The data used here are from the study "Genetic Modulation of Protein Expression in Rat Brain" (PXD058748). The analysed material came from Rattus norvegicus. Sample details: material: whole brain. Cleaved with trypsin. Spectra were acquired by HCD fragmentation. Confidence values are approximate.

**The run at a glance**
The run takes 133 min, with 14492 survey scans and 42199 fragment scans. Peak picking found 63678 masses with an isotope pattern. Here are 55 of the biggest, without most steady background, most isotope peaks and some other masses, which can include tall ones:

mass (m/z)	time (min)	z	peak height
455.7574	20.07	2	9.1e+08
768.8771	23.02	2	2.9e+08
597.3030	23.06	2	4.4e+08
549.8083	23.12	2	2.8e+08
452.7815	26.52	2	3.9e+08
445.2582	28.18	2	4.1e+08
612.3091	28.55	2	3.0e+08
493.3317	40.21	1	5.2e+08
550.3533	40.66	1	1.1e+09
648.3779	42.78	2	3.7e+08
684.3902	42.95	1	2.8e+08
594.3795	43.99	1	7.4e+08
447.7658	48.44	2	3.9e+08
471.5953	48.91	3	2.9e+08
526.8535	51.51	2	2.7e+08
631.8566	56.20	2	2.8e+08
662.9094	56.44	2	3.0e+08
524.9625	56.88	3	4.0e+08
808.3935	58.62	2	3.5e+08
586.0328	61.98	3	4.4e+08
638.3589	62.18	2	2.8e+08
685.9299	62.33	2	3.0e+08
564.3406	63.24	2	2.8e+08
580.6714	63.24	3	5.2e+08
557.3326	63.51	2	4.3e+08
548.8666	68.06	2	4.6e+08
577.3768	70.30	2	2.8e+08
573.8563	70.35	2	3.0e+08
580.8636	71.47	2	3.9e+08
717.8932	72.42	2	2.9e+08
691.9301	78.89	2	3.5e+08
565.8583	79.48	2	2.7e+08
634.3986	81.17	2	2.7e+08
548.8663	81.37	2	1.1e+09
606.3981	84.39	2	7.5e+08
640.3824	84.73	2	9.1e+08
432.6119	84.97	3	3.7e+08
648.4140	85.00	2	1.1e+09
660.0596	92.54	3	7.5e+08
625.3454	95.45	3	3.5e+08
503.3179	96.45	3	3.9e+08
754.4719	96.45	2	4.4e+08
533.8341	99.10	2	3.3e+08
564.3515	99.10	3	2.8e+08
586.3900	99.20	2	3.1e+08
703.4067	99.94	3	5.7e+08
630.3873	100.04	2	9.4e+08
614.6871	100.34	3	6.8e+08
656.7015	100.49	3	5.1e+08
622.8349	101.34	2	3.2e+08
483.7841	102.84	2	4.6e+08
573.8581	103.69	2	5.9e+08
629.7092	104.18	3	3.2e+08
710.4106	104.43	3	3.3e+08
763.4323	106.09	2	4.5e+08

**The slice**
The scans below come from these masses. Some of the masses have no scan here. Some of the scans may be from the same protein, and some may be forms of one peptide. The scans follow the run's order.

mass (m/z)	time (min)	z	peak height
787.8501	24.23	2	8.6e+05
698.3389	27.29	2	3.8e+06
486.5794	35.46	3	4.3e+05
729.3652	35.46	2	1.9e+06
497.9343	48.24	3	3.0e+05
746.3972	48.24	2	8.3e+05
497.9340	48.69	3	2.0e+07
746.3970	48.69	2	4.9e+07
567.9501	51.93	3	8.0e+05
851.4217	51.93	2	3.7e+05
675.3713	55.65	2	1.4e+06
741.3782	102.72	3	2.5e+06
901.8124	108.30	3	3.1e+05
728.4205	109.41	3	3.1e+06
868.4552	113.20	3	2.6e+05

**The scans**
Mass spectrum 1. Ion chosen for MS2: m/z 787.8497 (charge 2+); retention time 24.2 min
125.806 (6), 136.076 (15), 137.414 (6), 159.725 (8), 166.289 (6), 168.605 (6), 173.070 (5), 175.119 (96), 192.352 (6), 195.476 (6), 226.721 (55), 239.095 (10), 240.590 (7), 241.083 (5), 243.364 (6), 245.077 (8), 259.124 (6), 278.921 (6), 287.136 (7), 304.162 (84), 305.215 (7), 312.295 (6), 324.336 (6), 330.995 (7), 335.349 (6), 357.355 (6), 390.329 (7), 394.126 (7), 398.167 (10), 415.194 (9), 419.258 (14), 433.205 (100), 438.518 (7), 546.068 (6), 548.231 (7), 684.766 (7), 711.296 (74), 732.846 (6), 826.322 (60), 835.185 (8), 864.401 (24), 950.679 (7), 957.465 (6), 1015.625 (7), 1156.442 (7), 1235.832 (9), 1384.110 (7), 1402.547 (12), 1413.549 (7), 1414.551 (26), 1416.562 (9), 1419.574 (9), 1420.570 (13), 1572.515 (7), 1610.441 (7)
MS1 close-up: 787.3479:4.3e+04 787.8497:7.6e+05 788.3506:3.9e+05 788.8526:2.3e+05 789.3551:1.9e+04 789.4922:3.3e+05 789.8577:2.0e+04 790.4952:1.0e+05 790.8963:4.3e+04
Fragment matches:
ion	m/z
y1 +R	175.12
y2 +E	304.16
y3 +E	433.21
y4 +D	548.23
y5 +Y	711.30
y6 +D	826.32
y9 +SQD	1156.44
b1 +[TMTpro]-N	419.26
b5	864.40
y2-NH3	287.14
y3-H2O	415.19
DE internal	245.08
DDY internal	394.13
immonium Y	136.08
intact tag	305.22
Possible sequences:
* [TMTpro]-NSQDDYDEER - 99%

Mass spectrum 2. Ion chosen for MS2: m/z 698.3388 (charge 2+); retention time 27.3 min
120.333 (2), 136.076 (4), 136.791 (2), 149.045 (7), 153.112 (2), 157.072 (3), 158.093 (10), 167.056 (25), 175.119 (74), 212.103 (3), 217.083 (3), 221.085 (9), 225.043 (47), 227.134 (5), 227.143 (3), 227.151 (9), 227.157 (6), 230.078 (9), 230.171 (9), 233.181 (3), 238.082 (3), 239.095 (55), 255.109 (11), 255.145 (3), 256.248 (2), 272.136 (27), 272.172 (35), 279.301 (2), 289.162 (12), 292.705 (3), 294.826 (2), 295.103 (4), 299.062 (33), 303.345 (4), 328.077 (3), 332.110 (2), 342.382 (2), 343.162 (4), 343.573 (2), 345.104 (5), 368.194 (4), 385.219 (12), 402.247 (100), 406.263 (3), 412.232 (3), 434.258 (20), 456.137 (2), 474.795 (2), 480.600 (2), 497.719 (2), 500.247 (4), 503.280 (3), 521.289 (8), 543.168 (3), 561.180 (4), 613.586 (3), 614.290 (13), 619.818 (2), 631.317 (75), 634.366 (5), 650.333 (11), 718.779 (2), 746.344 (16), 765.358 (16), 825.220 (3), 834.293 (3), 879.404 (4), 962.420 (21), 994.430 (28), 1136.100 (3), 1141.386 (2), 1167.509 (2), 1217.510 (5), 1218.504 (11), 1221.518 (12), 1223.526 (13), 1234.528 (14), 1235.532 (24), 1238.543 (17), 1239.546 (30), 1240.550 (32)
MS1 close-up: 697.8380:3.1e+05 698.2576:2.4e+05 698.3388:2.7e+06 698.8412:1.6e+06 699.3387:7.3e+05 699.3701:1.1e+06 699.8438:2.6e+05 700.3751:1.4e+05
Fragment matches:
ion	m/z
y1 +R	175.12
y2 +N	289.16
y3 +L	402.25
y5 +ND	631.32
y6 +D	746.34
y8 +SE	962.42
b1 +[TMTpro]-E	434.26
b2 +S	521.29
b3 +E	650.33
b4 +D	765.36
b5 +N	879.40
b6 +D	994.43
y1-NH3	158.09
y2-NH3	272.14
y3-NH3	385.22
y4-NH3	500.25
y5-NH3	614.29
b2-H2O	503.28
a1	406.26
SE internal	217.08
DN internal	230.08
SED internal	332.11
NDL internal	343.16
DND internal	345.10
Possible sequences:
* [TMTpro]-ESEDNDLNR - 99%

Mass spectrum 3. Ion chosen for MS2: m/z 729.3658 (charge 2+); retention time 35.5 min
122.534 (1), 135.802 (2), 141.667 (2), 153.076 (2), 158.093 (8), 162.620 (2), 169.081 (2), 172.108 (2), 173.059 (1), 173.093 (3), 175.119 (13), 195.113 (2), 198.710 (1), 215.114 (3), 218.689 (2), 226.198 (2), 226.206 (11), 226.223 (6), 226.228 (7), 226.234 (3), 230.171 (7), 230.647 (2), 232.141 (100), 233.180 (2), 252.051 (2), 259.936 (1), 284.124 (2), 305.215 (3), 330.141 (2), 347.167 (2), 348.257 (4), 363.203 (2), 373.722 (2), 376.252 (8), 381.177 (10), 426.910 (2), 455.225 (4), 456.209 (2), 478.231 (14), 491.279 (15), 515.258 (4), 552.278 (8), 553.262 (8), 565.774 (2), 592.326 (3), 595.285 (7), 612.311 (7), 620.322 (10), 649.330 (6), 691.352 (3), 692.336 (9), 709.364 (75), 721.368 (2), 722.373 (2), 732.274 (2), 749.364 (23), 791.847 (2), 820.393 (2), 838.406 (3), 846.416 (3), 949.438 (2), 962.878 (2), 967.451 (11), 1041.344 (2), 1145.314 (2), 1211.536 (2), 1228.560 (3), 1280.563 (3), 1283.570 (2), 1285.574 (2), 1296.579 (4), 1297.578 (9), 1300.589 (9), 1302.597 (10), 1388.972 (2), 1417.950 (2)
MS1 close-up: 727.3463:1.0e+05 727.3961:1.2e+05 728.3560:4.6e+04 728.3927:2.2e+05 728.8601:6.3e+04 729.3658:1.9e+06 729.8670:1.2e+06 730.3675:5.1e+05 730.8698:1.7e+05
Fragment matches:
ion	m/z
y1 +R	175.12
y2 +G	232.14
y3 +D	347.17
y5 +PA	515.26
y6 +P	612.31
y7 +P	709.36
y8 +E	838.41
y9 +E	967.45
b1 +[TMTpro]-A	376.25
b2 +D	491.28
b3 +E	620.32
b4 +E	749.36
b5 +P	846.42
y1-NH3	158.09
y2-NH3	215.11
y3-NH3	330.14
y6-NH3	595.29
y7-H2O	691.35
y7-NH3	692.34
y8-H2O	820.39
y9-H2O	949.44
a1	348.26
a3	592.33
a4	721.37
PP internal	195.11
PAD internal	284.12
PPPA internal	363.20
PPAD internal	381.18
PPPAD internal	478.23
intact tag	305.22
Possible sequences:
* [TMTpro]-ADEEPPPADGR - 99%

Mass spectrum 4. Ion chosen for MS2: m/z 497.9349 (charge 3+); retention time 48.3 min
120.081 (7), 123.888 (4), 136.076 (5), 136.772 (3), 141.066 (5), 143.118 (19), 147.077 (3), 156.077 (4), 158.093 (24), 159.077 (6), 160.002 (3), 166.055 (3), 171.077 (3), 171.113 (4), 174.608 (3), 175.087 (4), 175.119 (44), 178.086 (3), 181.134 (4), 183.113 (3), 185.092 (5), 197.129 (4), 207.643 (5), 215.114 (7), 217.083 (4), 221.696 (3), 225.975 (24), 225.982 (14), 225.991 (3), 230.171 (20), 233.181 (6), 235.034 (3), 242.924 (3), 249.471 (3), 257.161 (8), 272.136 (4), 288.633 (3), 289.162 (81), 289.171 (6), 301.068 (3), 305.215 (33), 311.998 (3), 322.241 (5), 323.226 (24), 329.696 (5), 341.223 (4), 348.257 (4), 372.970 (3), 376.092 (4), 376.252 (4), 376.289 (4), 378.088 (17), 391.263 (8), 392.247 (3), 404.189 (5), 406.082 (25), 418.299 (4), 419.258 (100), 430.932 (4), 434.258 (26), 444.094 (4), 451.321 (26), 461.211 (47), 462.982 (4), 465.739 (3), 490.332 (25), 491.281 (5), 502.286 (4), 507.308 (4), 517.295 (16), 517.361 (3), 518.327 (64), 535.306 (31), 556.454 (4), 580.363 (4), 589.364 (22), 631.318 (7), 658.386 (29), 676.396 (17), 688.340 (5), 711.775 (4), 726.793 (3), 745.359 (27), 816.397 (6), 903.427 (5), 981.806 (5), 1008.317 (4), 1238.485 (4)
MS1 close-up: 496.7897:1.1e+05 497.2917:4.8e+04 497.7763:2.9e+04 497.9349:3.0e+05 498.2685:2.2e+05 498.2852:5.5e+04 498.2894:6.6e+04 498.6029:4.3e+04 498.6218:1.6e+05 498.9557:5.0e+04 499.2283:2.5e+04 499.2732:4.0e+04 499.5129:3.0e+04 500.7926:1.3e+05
Fragment matches:
ion	m/z
y1 +R	175.12
y3 +GG	289.16
y4 +D	404.19
y5 +G	461.21
y7 +GI	631.32
y8 +G	688.34
y9 +G	745.36
y10 +A	816.40
y11 +S	903.43
b1 +[TMTpro]-N	419.26
b2 +V	518.33
b3 +A	589.36
b4 +S	676.40
y1-NH3	158.09
y2-NH3	215.11
y3-NH3	272.14
b4-H2O	658.39
a1	391.26
a2	490.33
AS-H2O internal	141.07
VA-CO internal	143.12
AS internal	159.08
VA internal	171.11
intact tag	305.22
Possible sequences:
* [TMTpro]-NVASAGGGIGDGGR - 99%

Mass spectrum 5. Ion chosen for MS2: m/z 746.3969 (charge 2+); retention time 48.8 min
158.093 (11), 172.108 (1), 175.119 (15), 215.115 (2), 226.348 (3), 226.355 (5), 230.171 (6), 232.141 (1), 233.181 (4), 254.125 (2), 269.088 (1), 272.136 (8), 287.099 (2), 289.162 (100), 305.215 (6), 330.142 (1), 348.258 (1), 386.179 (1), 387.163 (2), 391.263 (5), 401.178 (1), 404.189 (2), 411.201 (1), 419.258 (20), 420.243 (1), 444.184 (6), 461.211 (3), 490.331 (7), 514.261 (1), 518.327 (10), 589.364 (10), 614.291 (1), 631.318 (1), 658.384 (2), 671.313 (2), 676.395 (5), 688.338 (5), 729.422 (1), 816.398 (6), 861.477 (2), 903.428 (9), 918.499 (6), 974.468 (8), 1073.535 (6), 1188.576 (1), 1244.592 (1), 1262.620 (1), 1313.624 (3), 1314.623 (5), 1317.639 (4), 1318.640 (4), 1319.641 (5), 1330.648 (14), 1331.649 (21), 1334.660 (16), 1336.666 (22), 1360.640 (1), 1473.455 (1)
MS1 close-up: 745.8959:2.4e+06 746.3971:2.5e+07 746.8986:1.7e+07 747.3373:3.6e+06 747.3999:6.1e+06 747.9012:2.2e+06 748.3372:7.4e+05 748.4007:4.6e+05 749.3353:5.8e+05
The same neutral mass as scan 4, in a different charge state. Shared peaks include scan 4's y1, y3, y4, y5, y7, y8, y10 and y11.
Fragment matches:
ion	m/z
y1 +R	175.12
y2 +G	232.14
y3 +G	289.16
y4 +D	404.19
y5 +G	461.21
y7 +GI	631.32
y8 +G	688.34
y10 +AG	816.40
y11 +S	903.43
y12 +A	974.47
y13 +V	1073.54
b1 +[TMTpro]-N	419.26
b2 +V	518.33
b3 +A	589.36
b4 +S	676.40
b7 +AGG	861.48
b8 +G	918.50
y1-NH3	158.09
y2-NH3	215.12
y3-NH3	272.14
y4-H2O	386.18
y4-NH3	387.16
y5-NH3	444.18
y7-NH3	614.29
y8-NH3	671.31
b4-H2O	658.38
b5-H2O	729.42
a1	391.26
a2	490.33
GDGG internal	287.10
intact tag	305.22
Possible sequences:
* [TMTpro]-NVASAGGGIGDGGR - 99%

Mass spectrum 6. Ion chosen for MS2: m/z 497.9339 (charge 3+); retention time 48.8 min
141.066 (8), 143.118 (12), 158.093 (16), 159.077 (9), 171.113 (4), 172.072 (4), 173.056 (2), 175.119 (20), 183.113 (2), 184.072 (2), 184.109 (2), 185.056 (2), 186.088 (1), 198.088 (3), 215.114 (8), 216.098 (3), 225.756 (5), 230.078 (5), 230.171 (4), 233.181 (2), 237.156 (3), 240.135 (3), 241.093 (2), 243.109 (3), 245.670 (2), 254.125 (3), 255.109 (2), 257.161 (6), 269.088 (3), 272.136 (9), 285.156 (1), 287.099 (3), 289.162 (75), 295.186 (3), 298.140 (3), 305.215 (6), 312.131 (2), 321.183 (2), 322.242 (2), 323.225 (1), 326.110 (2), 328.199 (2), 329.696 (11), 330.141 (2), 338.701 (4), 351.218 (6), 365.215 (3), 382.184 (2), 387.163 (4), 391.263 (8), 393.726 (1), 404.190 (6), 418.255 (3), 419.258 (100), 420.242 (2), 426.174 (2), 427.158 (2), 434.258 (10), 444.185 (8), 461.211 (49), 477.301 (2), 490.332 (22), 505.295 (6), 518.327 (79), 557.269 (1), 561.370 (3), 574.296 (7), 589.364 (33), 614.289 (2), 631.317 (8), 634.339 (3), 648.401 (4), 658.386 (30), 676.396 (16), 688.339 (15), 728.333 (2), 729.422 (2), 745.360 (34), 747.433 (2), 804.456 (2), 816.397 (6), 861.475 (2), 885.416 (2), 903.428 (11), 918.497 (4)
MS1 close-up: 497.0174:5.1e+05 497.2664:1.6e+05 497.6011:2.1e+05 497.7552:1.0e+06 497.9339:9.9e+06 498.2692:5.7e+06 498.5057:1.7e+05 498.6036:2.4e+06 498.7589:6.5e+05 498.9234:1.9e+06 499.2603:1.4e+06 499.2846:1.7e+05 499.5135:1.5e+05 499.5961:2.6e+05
The same neutral mass as scan 5, in a different charge state and at about the same time. The peaks in common include that scan's y1, y3, y4, y5, y7, y8, y10 and y11.
Fragment matches:
ion	m/z
y1 +R	175.12
y3 +GG	289.16
y4 +D	404.19
y5 +G	461.21
y6 +I	574.30
y7 +G	631.32
y8 +G	688.34
y9 +G	745.36
y10 +A	816.40
y11 +S	903.43
b1 +[TMTpro]-N	419.26
b2 +V	518.33
b3 +A	589.36
b4 +S	676.40
b5 +A	747.43
b6 +G	804.46
b7 +G	861.48
b8 +G	918.50
y1-NH3	158.09
y2-NH3	215.11
y3-NH3	272.14
y4-NH3	387.16
y5-NH3	444.19
y6-NH3	557.27
y7-NH3	614.29
y9-NH3	728.33
y11-H2O	885.42
b4-H2O	658.39
b5-H2O	729.42
a1	391.26
a2	490.33
a3	561.37
a4	648.40
AS-H2O internal	141.07
VA-CO internal	143.12
AS internal	159.08
VA internal	171.11
GGG internal	172.07
GD internal	173.06
AGG internal	186.09
SAG-H2O internal	198.09
SAG internal	216.10
GDG internal	230.08
AGGG internal	243.11
GGGI internal	285.16
GDGG internal	287.10
intact tag	305.22
Possible sequences:
* [TMTpro]-NVASAGGGIGDGGR - 99%

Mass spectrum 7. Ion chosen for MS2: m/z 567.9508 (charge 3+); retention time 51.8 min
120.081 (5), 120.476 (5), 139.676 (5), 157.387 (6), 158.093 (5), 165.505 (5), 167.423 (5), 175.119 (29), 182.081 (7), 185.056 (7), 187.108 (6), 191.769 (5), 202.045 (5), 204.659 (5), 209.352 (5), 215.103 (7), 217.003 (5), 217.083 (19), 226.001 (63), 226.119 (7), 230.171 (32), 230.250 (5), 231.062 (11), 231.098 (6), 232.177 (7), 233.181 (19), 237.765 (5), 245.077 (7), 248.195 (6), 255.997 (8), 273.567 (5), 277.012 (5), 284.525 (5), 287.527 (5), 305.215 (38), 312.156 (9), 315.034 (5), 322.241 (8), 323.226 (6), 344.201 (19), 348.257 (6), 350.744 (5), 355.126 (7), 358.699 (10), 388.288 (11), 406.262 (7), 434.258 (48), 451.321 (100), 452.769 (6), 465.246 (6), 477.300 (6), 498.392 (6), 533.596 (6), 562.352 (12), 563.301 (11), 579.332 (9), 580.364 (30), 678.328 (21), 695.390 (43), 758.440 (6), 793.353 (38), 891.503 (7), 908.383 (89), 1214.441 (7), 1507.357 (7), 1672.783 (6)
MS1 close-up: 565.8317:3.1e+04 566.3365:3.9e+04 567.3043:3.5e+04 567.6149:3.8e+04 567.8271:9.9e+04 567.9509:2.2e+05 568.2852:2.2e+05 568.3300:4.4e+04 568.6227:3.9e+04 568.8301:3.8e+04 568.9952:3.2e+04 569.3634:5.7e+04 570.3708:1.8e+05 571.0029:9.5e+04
Fragment matches:
ion	m/z
y1 +K[TMTpro]	451.32
y2 +E	580.36
y3 +D	695.39
b1 +[TMTpro]-E	434.26
b2 +E	563.30
b3 +D	678.33
b4 +D	793.35
b5 +D	908.38
y2-H2O	562.35
a1	406.26
DV-CO internal	187.11
DV internal	215.10
ED-CO internal	217.08
DD internal	231.06
ED internal	245.08
intact tag	305.22
Possible sequences:
* [TMTpro]-EEDDDVDEK[TMTpro] - 99%

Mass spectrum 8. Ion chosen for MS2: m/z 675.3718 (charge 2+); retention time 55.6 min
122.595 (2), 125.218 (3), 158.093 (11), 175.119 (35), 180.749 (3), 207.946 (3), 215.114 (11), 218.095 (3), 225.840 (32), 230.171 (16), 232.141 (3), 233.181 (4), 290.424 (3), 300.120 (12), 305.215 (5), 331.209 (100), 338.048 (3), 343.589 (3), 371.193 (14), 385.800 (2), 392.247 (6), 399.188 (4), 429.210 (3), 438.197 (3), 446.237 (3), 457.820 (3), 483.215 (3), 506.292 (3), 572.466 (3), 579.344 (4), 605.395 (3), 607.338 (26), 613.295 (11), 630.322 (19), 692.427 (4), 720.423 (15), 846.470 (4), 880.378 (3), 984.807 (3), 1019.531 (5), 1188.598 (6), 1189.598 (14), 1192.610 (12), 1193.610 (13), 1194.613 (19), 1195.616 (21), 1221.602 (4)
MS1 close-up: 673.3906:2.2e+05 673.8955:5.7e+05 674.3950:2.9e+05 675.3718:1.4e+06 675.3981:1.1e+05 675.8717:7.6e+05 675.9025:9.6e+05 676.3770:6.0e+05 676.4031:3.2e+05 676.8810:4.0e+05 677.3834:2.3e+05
Fragment matches:
ion	m/z
y1 +R	175.12
y2 +G	232.14
y3 +V	331.21
y4 +D	446.24
y6 +PS	630.32
b1 +[TMTpro]-S	392.25
b2 +N	506.29
b3 +T	607.34
b4 +L	720.42
b7 +PSD	1019.53
y1-NH3	158.09
y2-NH3	215.11
y4-NH3	429.21
y6-NH3	613.30
a3	579.34
a4	692.43
PSD internal	300.12
PSDV internal	399.19
intact tag	305.22
Possible sequences:
* [TMTpro]-SNTLPSDVGR - 99%

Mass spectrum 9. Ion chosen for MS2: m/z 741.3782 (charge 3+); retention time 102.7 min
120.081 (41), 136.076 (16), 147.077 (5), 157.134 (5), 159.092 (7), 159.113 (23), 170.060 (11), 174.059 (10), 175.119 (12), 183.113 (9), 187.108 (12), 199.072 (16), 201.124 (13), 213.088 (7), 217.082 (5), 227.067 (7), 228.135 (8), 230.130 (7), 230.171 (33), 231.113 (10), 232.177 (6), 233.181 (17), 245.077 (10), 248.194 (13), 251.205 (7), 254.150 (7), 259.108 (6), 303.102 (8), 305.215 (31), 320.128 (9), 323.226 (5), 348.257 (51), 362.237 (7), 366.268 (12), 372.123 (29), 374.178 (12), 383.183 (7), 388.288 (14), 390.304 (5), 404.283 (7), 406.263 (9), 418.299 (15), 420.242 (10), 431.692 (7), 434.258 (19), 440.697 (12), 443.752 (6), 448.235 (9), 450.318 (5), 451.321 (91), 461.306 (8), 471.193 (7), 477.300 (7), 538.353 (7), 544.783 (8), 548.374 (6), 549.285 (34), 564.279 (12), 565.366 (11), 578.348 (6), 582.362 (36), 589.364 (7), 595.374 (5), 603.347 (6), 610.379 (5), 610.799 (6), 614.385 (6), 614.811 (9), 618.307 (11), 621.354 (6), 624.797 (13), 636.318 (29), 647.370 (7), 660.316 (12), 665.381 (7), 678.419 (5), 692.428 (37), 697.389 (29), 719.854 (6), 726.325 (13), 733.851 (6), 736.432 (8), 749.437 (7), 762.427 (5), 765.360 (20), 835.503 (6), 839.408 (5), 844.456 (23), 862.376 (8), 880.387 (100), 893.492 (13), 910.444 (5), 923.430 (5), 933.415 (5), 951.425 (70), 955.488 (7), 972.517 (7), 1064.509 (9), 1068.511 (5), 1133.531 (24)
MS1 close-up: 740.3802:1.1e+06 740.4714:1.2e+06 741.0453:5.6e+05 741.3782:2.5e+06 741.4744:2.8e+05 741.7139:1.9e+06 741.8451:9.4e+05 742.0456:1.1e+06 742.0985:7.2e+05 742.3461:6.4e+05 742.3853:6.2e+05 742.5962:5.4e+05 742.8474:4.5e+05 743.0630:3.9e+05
Fragment matches:
ion	m/z
y1 +K[TMTpro]	451.32
y2 +M	582.36
y3 +D	697.39
y4 +F	844.46
y5 +Q	972.52
b1 +[TMTpro]-E	434.26
b2 +D	549.29
b3 +S	636.32
b4 +E	765.36
b5 +D	880.39
b6 +A	951.43
b7 +L	1064.51
y5-NH3	955.49
b3-H2O	618.31
b5-H2O	862.38
b6-H2O	933.42
b8-H2O	1133.53
a1	406.26
a6	923.43
SV-CO internal	159.11
LS-H2O internal	183.11
SV internal	187.11
SE-H2O internal	199.07
LS internal	201.12
SE internal	217.08
ED-H2O internal	227.07
VQ internal	228.14
ED internal	245.08
immonium F	120.08
intact tag	305.22
Possible sequences:
* [TMTpro]-EDSEDALSVQFDMK[TMTpro] - 99%

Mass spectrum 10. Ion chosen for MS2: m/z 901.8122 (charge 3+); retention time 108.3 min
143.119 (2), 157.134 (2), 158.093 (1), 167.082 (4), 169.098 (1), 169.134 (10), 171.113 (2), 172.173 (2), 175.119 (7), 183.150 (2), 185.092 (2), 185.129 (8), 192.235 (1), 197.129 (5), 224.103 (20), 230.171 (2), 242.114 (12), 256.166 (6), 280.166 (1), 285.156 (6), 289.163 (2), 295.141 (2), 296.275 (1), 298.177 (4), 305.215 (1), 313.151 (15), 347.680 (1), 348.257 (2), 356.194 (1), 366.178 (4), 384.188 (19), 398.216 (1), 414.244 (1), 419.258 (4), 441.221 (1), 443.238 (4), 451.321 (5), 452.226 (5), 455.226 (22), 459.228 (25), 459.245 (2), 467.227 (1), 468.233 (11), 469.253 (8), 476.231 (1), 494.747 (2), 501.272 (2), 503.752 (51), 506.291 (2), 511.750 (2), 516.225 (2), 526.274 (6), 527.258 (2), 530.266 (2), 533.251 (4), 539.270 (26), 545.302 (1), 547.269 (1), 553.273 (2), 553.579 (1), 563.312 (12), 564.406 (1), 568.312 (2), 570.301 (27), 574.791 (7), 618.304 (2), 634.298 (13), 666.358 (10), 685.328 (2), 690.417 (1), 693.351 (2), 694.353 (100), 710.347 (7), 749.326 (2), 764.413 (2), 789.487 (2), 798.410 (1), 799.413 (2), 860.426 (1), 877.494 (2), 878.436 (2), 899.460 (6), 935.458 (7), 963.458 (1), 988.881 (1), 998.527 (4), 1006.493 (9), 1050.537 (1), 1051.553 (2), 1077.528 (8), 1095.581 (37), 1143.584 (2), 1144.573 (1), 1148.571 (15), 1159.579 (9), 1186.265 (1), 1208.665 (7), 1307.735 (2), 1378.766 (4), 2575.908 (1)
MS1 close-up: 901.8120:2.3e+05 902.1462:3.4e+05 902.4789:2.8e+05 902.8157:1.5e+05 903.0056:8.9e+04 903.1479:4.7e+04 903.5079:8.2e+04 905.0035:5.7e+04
Fragment matches:
ion	m/z
y1 +R	175.12
y2 +N	289.16
y4 +PM[Oxidation]	533.25
y5 +T	634.30
y6 +D	749.33
y8 +TL	963.46
y10 +PV	1159.58
b1 +[TMTpro]-N	419.26
b2 +S	506.29
b3 +G	563.31
b4 +M	694.35
b6 +PS	878.44
b7 +G	935.46
b8 +A	1006.49
b9 +A	1077.53
b10 +A	1148.57
y1-NH3	158.09
y4-CH4SO	469.25
y4-NH3	516.23
y5-CH4SO	570.30
y6-CH4SO	685.33
y7-CH4SO	798.41
y8-CH4SO	899.46
y9-CH4SO	998.53
y10-CH4SO	1095.58
y11-CH4SO	1208.67
y12-CH4SO	1307.74
y13-CH4SO	1378.77
b3-H2O	545.30
b6-H2O	860.43
a4	666.36
PSG-H2O internal	224.10
PSG internal	242.11
AAI internal	256.17
PVT-H2O internal	280.17
PVT internal	298.18
PSGA internal	313.15
PSGAA internal	384.19
PSGAAA internal	455.23
intact tag	305.22
Possible sequences:
* [TMTpro]-NSGMPSGAAAIAVLPVTLDTPM[Oxidation]NR - 99%

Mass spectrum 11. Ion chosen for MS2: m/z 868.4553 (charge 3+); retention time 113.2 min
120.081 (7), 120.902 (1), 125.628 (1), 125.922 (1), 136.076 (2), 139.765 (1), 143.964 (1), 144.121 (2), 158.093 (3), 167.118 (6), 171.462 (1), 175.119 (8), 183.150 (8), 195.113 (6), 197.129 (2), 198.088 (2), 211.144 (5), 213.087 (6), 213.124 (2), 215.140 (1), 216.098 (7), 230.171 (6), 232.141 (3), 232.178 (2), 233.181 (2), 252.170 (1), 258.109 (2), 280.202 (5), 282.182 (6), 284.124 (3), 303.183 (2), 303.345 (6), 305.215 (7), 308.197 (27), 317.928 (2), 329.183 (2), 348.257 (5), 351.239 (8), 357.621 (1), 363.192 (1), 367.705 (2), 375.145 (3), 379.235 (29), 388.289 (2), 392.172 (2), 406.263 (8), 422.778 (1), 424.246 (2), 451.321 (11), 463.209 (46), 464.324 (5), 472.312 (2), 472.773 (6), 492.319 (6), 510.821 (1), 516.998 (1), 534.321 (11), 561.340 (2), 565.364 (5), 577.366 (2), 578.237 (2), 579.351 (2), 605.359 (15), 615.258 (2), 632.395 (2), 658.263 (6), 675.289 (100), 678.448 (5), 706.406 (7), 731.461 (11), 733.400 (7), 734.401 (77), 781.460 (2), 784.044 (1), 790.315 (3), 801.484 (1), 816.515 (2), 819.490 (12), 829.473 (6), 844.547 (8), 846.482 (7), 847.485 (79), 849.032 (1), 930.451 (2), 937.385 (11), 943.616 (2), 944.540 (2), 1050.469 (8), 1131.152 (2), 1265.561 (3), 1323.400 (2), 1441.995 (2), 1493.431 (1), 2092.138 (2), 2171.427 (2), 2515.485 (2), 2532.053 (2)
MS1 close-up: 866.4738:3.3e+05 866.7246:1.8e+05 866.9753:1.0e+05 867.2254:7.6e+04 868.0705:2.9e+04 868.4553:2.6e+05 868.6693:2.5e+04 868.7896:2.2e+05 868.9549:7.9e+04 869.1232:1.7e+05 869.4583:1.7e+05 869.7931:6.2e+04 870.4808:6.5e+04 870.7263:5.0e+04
Fragment matches:
ion	m/z
y1 +R	175.12
y2 +G	232.14
y3 +C[Carbamidomethyl]	392.17
y4 +A	463.21
y5 +D	578.24
y6 +P	675.29
y7 +D	790.32
y8 +F	937.39
y9 +L	1050.47
y11 +SQ	1265.56
b1 +[TMTpro]-T	406.26
b2 +Q	534.32
b3 +A	605.36
b4 +E	734.40
b5 +L	847.49
b6 +P	944.54
y1-NH3	158.09
y3-NH3	375.15
y6-NH3	658.26
b5-H2O	829.47
a3	577.37
a4	706.41
a5	819.49
PP-CO internal	167.12
LP-CO internal	183.15
PP internal	195.11
SQ-H2O internal	198.09
LP internal	211.14
DP internal	213.09
SQ internal	216.10
PLA internal	282.18
PDA internal	284.12
LPP internal	308.20
LSQ internal	329.18
PPLA internal	379.24
PPLAL internal	492.32
PPLALS internal	579.35
immonium F	120.08
intact tag	305.22
Possible sequences:
* [TMTpro]-TQAELPPLALSQLFDPDAC[Carbamidomethyl]GR - 99%

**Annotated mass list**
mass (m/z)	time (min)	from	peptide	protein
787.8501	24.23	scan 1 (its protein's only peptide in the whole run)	[TMTpro]-NSQDDYDEER	Signal recognition particle subunit SRP72 (A6JCW4) (rests on one peptide)
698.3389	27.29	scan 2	[TMTpro]-ESEDNDLNR	Htatsf1
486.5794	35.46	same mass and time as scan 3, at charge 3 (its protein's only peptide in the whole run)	[TMTpro]-ADEEPPPADGR	Uncharacterized protein KIAA1143 homolog (Q5RKH3) (rests on one peptide)
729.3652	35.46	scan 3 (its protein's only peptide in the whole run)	[TMTpro]-ADEEPPPADGR	Uncharacterized protein KIAA1143 homolog (Q5RKH3) (rests on one peptide)
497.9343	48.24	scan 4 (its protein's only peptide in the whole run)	[TMTpro]-NVASAGGGIGDGGR	Dnm1l (rests on one peptide)
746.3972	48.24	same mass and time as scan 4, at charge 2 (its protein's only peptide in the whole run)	[TMTpro]-NVASAGGGIGDGGR	Dnm1l (rests on one peptide)
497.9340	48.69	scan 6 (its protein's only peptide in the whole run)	[TMTpro]-NVASAGGGIGDGGR	Dnm1l (rests on one peptide)
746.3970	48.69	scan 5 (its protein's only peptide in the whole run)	[TMTpro]-NVASAGGGIGDGGR	Dnm1l (rests on one peptide)
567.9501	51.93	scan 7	[TMTpro]-EEDDDVDEK[TMTpro]	Htatsf1
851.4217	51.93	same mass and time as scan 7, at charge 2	[TMTpro]-EEDDDVDEK[TMTpro]	Htatsf1
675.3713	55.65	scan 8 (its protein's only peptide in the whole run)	[TMTpro]-SNTLPSDVGR	Grip1 (rests on one peptide)
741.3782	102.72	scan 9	[TMTpro]-EDSEDALSVQFDMK[TMTpro]	Synrg
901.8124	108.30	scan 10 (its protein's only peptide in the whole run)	[TMTpro]-NSGMPSGAAAIAVLPVTLDTPM[Oxidation]NR	Qdpr (rests on one peptide)
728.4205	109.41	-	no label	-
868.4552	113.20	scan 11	[TMTpro]-TQAELPPLALSQLFDPDAC[Carbamidomethyl]GR	Nlrx1

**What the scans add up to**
- Scans 2 and 7: 2 peptides of 17S U2 SnRNP complex component HTATSF1 (Htatsf1, A6KSQ2). These scans cover residues 536-544 and 685-693 of its 776 residues.